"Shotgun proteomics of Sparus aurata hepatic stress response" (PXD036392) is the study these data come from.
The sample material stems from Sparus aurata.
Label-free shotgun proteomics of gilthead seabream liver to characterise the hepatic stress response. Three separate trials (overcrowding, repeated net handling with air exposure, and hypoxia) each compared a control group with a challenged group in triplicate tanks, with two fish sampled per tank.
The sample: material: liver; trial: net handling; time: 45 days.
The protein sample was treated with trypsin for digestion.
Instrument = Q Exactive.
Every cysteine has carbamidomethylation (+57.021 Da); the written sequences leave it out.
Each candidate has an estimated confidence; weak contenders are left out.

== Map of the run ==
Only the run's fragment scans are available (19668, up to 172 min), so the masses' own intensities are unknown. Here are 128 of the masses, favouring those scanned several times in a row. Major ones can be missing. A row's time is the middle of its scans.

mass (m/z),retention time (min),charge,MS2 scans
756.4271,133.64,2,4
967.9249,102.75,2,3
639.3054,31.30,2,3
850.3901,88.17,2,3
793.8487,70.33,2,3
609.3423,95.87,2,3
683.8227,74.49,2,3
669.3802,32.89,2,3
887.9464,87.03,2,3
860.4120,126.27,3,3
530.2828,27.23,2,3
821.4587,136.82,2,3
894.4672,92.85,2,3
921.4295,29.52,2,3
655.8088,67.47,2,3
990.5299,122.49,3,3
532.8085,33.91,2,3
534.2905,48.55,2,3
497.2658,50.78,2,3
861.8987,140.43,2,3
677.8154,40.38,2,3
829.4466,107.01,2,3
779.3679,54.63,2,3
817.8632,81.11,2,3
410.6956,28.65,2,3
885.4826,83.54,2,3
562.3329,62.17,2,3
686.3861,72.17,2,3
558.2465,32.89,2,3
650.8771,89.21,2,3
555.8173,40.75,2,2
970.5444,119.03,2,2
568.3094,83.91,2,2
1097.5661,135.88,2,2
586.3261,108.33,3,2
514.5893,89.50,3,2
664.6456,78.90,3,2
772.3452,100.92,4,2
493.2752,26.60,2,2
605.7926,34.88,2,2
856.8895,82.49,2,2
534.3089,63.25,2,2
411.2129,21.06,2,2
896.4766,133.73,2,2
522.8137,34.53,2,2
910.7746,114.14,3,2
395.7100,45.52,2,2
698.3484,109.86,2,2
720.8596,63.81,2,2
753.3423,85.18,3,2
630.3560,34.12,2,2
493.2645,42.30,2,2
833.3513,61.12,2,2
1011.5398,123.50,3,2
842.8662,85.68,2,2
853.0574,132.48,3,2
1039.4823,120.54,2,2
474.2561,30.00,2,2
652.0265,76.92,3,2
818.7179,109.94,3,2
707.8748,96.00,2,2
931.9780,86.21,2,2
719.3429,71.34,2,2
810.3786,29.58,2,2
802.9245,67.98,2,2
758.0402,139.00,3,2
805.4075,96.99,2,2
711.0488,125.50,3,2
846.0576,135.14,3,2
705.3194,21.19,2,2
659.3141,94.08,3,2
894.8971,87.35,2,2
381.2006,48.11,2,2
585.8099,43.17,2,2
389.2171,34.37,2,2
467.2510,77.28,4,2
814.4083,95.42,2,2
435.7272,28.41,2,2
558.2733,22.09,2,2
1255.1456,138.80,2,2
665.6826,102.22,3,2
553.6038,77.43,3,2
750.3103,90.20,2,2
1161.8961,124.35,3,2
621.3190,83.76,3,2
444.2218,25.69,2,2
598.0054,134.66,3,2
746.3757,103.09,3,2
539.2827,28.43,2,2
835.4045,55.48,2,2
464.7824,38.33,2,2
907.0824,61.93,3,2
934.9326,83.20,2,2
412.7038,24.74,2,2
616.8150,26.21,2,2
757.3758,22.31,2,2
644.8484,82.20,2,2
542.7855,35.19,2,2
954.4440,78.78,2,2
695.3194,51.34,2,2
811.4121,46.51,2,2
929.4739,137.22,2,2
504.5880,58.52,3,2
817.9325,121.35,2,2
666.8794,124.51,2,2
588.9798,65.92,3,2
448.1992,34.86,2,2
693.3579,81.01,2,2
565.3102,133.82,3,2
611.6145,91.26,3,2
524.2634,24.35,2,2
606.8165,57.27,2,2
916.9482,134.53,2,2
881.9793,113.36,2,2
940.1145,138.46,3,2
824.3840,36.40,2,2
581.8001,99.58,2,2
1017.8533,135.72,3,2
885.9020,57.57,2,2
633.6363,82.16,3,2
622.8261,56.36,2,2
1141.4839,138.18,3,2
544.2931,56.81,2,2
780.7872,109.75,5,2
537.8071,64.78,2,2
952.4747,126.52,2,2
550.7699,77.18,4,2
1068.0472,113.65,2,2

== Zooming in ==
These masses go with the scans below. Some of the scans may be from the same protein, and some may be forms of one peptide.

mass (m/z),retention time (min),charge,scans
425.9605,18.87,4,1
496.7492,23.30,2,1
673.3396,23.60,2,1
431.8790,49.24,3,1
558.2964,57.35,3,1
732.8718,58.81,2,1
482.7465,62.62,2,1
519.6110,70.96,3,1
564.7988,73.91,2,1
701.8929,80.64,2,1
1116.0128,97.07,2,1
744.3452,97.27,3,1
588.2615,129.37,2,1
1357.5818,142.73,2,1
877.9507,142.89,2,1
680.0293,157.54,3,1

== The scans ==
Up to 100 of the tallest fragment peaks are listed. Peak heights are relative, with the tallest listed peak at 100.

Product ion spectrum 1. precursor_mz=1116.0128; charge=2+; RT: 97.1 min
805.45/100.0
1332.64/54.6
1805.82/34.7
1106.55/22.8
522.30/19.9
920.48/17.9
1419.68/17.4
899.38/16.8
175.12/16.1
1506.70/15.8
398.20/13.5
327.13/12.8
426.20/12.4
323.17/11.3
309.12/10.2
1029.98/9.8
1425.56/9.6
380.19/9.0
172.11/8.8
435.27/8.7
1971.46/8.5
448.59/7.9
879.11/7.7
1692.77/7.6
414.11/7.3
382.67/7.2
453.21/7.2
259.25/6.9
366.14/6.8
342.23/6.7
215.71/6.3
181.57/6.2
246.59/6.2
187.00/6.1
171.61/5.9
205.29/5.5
Peak labels:
m/z 175.12: y1
m/z 435.27: y3
m/z 522.30: y4
m/z 805.45: y7
m/z 920.48: y8
m/z 1106.55: y10
m/z 1332.64: y12
m/z 1419.68: y13
m/z 1506.70: y14
m/z 1805.82: y18
m/z 1029.98: y21(2+)
m/z 327.13: b4
m/z 426.20: b5
m/z 899.38: b11
m/z 309.12: b4-H2O
m/z 398.20: a5
Match: DGPGVGGGQSSPEGEDPSVSLFR
Match confidence: confident

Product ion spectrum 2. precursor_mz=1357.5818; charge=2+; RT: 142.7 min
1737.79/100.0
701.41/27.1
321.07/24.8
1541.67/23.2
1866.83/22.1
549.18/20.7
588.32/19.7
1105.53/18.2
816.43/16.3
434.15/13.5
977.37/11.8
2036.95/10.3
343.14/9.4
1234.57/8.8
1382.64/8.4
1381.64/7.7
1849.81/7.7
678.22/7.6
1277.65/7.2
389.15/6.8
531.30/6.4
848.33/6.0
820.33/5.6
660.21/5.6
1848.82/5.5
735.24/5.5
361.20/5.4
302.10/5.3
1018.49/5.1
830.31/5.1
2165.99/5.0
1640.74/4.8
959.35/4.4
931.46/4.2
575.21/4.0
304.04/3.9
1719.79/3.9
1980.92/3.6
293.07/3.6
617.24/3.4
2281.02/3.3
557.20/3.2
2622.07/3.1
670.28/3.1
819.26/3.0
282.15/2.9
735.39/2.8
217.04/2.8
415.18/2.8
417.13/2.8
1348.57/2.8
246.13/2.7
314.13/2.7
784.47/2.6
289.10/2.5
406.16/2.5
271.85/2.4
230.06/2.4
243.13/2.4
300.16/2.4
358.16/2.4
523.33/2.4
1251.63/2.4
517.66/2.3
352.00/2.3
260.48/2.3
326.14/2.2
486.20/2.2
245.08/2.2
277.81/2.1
Peak labels:
m/z 361.20: y2
m/z 531.30: y4
m/z 588.32: y5
m/z 701.41: y6
m/z 816.43: y7
m/z 931.46: y8
m/z 1018.49: y9
m/z 1105.53: y10
m/z 1234.57: y11
m/z 1381.64: y12
m/z 1541.67: y13
m/z 1640.74: y14
m/z 1737.79: y15
m/z 1866.83: y16
m/z 2036.95: y18
m/z 2165.99: y19
m/z 2281.02: y20
m/z 321.07: b2
m/z 434.15: b3
m/z 549.18: b4
m/z 678.22: b5
m/z 735.24: b6
m/z 848.33: b7
m/z 977.37: b8
m/z 1719.79: y15-H2O
m/z 1848.82: y16-H2O
m/z 1849.81: y16-NH3
m/z 660.21: b5-H2O
m/z 830.31: b7-H2O
m/z 959.35: b8-H2O
m/z 293.07: a2
m/z 406.16: a3
m/z 820.33: a7
m/z 1348.57: precursor-H2O(2+)
m/z 243.13: int. LE
m/z 245.08: int. DE
m/z 282.15: int. EGL-H2O
m/z 300.16: int. EGL
m/z 302.10: int. DEG
m/z 389.15: int. CLD
m/z 415.18: int. LDEG
m/z 486.20: int. EPVC
m/z 1382.64: y12 isotope
Match: CCLDEGLEPVCFESSDDIGGLWR
Match confidence: confident

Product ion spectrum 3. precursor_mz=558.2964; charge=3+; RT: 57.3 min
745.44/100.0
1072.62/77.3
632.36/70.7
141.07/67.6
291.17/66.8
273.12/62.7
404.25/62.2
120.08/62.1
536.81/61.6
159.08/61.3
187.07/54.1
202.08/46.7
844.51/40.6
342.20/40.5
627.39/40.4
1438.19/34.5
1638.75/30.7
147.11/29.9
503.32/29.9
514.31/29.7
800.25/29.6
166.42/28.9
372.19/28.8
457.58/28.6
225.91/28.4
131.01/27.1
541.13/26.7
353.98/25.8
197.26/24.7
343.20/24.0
Peak labels:
m/z 147.11: y1
m/z 514.31: y4
m/z 627.39: y5
m/z 1072.62: y9
m/z 536.81: y9(2+)
m/z 187.07: b2
m/z 159.08: a2
m/z 273.12: a3
m/z 120.08: immonium F
Match: GENSNVGFIQLNRPK
Match confidence: probable

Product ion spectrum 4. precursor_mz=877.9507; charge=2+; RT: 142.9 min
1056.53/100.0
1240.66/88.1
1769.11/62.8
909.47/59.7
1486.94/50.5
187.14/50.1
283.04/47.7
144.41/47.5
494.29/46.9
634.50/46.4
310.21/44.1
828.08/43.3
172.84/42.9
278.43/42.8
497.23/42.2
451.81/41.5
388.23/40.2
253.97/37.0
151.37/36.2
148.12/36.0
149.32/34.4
Peak labels:
m/z 494.29: y4
m/z 909.47: y9
m/z 1056.53: y10
m/z 1240.66: y12
m/z 497.23: b6-H2O
Match: AGASEVAIFGAASELFSK
Match confidence: possible

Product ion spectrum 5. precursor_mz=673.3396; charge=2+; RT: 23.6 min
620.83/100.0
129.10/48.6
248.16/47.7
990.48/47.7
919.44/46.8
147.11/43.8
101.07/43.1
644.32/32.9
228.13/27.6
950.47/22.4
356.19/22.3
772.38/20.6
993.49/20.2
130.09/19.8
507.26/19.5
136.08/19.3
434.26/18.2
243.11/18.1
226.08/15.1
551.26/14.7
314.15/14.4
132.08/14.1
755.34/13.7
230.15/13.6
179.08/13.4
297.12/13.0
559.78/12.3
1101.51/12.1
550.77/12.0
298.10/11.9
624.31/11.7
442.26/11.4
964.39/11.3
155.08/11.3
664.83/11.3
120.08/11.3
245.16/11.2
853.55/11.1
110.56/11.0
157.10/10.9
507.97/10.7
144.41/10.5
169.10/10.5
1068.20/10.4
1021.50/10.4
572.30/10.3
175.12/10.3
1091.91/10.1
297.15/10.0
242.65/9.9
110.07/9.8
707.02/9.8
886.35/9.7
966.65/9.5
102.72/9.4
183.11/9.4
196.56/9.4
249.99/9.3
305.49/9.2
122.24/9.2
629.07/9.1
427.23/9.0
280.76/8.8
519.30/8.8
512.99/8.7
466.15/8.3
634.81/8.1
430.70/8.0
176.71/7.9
Peak labels:
m/z 147.11: y1
m/z 248.16: y2
m/z 507.26: y4
m/z 644.32: y5
m/z 772.38: y6
m/z 919.44: y7
m/z 990.48: y8
m/z 559.78: y9(2+)
m/z 228.13: b2
m/z 356.19: b3
m/z 427.23: b4
m/z 129.10: y1-H2O
m/z 130.09: y1-NH3
m/z 230.15: y2-H2O
m/z 314.15: y5-NH3(2+)
m/z 755.34: y6-NH3
m/z 1101.51: y9-NH3
m/z 550.77: y9-H2O(2+)
m/z 551.26: y9-NH3(2+)
m/z 664.83: precursor-NH3(2+)
m/z 101.07: immonium Q
m/z 110.07: immonium H
m/z 120.08: immonium F
Match: LNQAFQHCVTK
Match confidence: confident

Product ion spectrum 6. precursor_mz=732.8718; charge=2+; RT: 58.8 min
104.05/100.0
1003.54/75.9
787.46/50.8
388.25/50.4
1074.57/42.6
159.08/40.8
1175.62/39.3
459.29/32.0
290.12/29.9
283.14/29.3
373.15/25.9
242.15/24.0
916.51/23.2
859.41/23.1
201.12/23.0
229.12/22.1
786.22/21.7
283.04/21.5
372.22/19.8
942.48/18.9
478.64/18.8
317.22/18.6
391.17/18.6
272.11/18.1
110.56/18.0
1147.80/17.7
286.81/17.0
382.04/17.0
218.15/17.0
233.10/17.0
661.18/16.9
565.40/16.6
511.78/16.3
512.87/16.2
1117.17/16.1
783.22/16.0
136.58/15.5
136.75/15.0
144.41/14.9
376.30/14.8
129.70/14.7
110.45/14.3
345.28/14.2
Peak labels:
m/z 218.15: y2
m/z 317.22: y3
m/z 388.25: y4
m/z 459.29: y5
m/z 787.46: y8
m/z 916.51: y9
m/z 1003.54: y10
m/z 1074.57: y11
m/z 1175.62: y12
m/z 159.08: b2
m/z 290.12: b3
m/z 391.17: b4
m/z 201.12: y2-NH3
m/z 272.11: b3-H2O
m/z 373.15: b4-H2O
m/z 233.10: int. MT
m/z 242.15: int. QL
m/z 104.05: immonium M
Match: TGMTASESQLAAVAK
Match confidence: confident

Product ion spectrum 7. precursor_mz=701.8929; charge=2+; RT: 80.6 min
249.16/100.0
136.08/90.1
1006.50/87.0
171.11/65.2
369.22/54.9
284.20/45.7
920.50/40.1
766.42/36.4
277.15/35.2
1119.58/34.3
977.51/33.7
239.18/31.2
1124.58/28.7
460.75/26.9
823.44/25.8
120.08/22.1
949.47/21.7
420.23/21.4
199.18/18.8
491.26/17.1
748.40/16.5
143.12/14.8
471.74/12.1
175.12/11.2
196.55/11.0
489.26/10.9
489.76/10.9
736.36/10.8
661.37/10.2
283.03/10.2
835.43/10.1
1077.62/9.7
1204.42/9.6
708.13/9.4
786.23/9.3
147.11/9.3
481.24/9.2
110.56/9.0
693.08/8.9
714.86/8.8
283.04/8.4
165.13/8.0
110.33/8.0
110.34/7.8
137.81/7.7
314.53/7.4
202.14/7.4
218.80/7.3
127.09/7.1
Peak labels:
m/z 147.11: y1
m/z 420.23: y3
m/z 491.26: y4
m/z 661.37: y6
m/z 748.40: y7
m/z 835.43: y8
m/z 949.47: y10
m/z 1006.50: y11
m/z 1119.58: y12
m/z 171.11: b2
m/z 284.20: b3
m/z 143.12: a2
Match: VAIIGGGSSGLACIK
Match confidence: confident
Probable co-eluting peptide: YLFGPGPSNVPPR, 2+, precursor 700.87. Ions: y1 175.12, b2 277.15, y3 369.22, b4 481.24, y7 766.42, y8 823.44, y9 920.50, y10 977.51, y11 1124.58

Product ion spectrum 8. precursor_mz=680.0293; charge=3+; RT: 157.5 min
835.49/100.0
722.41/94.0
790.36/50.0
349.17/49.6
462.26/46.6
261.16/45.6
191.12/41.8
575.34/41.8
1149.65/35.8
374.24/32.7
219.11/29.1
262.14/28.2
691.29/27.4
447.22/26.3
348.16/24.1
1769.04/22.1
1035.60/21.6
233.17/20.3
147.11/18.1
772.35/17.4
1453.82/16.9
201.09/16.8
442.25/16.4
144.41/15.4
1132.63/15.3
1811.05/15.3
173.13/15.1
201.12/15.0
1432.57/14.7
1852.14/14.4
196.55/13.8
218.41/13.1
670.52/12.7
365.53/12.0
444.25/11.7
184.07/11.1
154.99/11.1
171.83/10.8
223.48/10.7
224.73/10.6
Peak labels:
m/z 147.11: y1
m/z 262.14: y2
m/z 349.17: y3
m/z 462.26: y4
m/z 575.34: y5
m/z 722.41: y6
m/z 835.49: y7
m/z 1035.60: y9
m/z 1149.65: y10
m/z 219.11: b2
m/z 348.16: b3
m/z 447.22: b4
m/z 691.29: b6
m/z 790.36: b7
m/z 444.25: y4-H2O
m/z 1132.63: y10-NH3
m/z 772.35: b7-H2O
m/z 191.12: a2
m/z 173.13: int. SI-CO
m/z 201.09: int. AE
m/z 201.12: int. SI
m/z 233.17: int. LF-CO
m/z 261.16: int. LF
m/z 374.24: int. ILF
Match: FAEVEDVVNSILFLLSDK
Match confidence: confident

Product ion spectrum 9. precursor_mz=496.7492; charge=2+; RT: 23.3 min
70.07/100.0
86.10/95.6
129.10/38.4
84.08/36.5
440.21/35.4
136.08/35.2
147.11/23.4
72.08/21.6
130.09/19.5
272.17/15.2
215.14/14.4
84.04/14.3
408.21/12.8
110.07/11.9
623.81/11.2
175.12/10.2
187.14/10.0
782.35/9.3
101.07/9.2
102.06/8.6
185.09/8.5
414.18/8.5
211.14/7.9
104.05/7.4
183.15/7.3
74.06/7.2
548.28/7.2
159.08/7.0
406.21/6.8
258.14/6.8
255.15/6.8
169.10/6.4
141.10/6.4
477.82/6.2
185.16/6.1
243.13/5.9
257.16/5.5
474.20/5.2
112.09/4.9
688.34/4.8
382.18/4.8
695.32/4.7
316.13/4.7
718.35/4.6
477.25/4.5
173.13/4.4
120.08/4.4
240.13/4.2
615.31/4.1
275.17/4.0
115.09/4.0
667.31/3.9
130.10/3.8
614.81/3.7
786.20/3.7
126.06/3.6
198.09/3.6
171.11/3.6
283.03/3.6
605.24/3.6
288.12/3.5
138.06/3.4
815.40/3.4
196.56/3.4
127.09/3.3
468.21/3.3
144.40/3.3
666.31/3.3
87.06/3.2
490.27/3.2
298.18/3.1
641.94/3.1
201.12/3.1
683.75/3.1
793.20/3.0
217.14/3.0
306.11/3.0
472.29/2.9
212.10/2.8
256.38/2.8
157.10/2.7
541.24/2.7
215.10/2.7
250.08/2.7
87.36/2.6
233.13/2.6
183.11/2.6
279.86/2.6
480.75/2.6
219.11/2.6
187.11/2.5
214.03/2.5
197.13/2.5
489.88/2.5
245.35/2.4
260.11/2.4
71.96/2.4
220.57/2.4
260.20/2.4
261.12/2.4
Peak labels:
m/z 147.11: y1
m/z 275.17: y2
m/z 406.21: y3
m/z 477.25: y4
m/z 548.28: y5
m/z 695.32: y6
m/z 782.35: y7
m/z 440.21: y8(2+)
m/z 211.14: b2
m/z 298.18: b3
m/z 129.10: y1-H2O
m/z 130.09: y1-NH3
m/z 257.16: y2-H2O
m/z 258.14: y2-NH3
m/z 718.35: y7-CH4SO
m/z 815.40: y8-CH4SO
m/z 408.21: y8-CH4SO(2+)
m/z 183.15: a2
m/z 306.11: int. SM(ox)A
m/z 474.20: int. PSM(ox)AA
m/z 605.24: int. PSM(ox)AAM
m/z 70.07: immonium P
m/z 84.04: immonium Q-NH3
m/z 84.08: immonium K-NH3
m/z 86.10: immonium L/I
m/z 101.07: immonium Q
m/z 104.05: immonium M
Match: LPSM(ox)AAMQK
Match confidence: confident

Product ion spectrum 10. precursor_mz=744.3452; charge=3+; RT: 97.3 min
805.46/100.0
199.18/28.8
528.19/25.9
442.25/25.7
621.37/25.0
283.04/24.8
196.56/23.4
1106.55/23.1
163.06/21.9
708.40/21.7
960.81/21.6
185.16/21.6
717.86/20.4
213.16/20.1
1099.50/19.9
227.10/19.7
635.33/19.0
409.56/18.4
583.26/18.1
Peak labels:
m/z 621.37: y5
m/z 708.40: y6
m/z 805.46: y7
m/z 1106.55: y10
m/z 528.19: int. PEGED
Match: DGPGVGGGQSSPEGEDPSVSLFR
Match confidence: possible

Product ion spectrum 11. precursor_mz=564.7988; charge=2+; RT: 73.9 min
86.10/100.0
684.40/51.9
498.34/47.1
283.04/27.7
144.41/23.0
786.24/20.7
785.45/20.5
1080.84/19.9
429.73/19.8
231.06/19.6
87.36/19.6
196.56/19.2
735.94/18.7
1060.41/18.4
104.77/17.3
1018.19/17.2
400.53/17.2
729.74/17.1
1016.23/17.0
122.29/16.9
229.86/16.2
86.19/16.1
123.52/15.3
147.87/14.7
Peak labels:
m/z 498.34: y4
m/z 684.40: y6
m/z 785.45: y7
m/z 231.06: b2
m/z 86.10: immonium L/I
Match: DDLTGEPLIR
Match confidence: probable

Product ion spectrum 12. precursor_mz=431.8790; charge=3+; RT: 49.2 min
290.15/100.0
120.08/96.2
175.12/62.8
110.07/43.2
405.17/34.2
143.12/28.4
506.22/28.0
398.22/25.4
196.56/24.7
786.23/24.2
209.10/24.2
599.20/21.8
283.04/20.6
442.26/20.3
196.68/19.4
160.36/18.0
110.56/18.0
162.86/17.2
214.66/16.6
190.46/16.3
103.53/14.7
Peak labels:
m/z 175.12: y1
m/z 290.15: y2
m/z 405.17: y3
m/z 506.22: y4
m/z 398.22: b3
m/z 209.10: int. HA
m/z 110.07: immonium H
m/z 120.08: immonium F
Match: LFHATFATDDR
Match confidence: probable

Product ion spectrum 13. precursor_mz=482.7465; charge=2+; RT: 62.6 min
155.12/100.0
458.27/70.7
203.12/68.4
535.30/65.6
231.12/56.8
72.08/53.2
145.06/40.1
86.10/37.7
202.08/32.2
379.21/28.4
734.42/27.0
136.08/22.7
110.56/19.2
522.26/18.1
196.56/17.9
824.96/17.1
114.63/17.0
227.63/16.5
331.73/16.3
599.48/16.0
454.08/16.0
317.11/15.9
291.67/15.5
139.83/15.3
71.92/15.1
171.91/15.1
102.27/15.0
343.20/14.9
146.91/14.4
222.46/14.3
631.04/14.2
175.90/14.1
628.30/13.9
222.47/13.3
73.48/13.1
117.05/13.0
Peak labels:
m/z 379.21: y3
m/z 535.30: y5
m/z 145.06: b2
m/z 202.08: b3
m/z 317.11: b4
m/z 72.08: immonium V
m/z 86.10: immonium L/I
Match: SGGDLGVFGR
Match confidence: confident

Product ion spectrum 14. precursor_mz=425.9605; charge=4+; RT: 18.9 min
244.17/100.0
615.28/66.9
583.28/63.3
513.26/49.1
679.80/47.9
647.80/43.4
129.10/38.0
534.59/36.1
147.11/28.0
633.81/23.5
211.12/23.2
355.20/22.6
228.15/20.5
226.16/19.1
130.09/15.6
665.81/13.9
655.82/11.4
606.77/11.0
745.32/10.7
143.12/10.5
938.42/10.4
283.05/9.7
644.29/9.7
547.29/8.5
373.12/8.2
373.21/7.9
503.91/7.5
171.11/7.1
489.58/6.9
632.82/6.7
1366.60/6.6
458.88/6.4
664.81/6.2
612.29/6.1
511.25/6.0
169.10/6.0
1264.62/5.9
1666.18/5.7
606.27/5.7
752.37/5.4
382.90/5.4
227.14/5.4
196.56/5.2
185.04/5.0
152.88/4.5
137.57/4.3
Peak labels:
m/z 147.11: y1
m/z 244.17: y2
m/z 373.21: y3
m/z 745.32: y6
m/z 458.88: y11(3+)
m/z 534.59: y13(3+)
m/z 171.11: b2
m/z 664.81: b11(2+)
m/z 129.10: y1-H2O
m/z 130.09: y1-NH3
m/z 226.16: y2-H2O
m/z 227.14: y2-NH3
m/z 355.20: y3-H2O
m/z 655.82: b11-H2O(2+)
m/z 143.12: a2
m/z 373.12: int. PCD
Match: VARPM(ox)QTRPCDEPK
Match confidence: confident

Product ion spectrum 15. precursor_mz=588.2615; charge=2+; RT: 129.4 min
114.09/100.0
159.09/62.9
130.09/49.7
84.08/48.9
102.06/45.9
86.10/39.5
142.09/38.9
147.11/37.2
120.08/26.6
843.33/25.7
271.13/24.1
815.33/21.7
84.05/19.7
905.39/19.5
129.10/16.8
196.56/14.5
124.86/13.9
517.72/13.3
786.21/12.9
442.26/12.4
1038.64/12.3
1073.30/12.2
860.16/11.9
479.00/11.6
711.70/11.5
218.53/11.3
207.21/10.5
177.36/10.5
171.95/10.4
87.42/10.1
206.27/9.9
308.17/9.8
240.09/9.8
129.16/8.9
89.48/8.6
Peak labels: none made
Match: unidentified

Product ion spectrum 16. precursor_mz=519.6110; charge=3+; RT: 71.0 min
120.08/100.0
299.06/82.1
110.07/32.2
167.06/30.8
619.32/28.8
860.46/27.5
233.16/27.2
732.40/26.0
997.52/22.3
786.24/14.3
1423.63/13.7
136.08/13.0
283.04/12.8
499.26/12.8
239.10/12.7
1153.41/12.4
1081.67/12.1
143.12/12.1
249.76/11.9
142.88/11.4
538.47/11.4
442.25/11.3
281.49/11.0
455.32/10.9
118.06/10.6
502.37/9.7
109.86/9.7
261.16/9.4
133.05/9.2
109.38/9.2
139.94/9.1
Peak labels:
m/z 619.32: y6
m/z 732.40: y7
m/z 860.46: y8
m/z 997.52: y9
m/z 499.26: y9(2+)
m/z 261.16: b2
m/z 233.16: a2
m/z 110.07: immonium H
m/z 120.08: immonium F
Match: FLADIHQINVSGSR
Match confidence: probable

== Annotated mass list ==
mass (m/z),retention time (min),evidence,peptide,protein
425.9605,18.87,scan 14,VARPM(ox)QTRPCDEPK,a variant or close relative of Flavin-containing monooxygenase (A0A671V067)
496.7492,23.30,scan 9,LPSM(ox)AAMQK,Flavin-containing monooxygenase (A0A671V067)
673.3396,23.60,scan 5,LNQAFQHCVTK,ido1
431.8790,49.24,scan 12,LFHATFATDDR,ECH
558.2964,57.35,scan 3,GENSNVGFIQLNRPK,ECH
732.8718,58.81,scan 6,TGMTASESQLAAVAK,a variant or close relative of Allantoate amidinohydrolase (S4W3N7)
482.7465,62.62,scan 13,SGGDLGVFGR,PIN1
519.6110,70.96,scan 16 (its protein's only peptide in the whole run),FLADIHQINVSGSR,NDUFA12 (rests on one peptide)
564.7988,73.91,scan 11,DDLTGEPLIR,AK2
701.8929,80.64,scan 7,VAIIGGGSSGLACIK,Flavin-containing monooxygenase (A0A671V067)
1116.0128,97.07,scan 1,DGPGVGGGQSSPEGEDPSVSLFR,ACY1
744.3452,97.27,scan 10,DGPGVGGGQSSPEGEDPSVSLFR (uncertain),"ACY1, if the peptide is right"
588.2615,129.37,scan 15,unassigned,-
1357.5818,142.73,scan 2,CCLDEGLEPVCFESSDDIGGLWR,Flavin-containing monooxygenase (A0A671V067)
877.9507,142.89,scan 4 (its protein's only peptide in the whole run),AGASEVAIFGAASELFSK (uncertain),"HMGCL, if the peptide is right (rests on one peptide)"
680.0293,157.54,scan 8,FAEVEDVVNSILFLLSDK,DCXR

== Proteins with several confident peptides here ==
- Scans 2, 7, 9 and 14: 4 peptides of Flavin-containing monooxygenase (LOC115592073, A0A671V067) or of its close relatives.
- Scans 3 and 12: 2 peptides of Enoyl-CoA hydratase, mitochondrial (ECH, M9P050). These scans cover residues 43-57 and 263-273 of its 291 residues.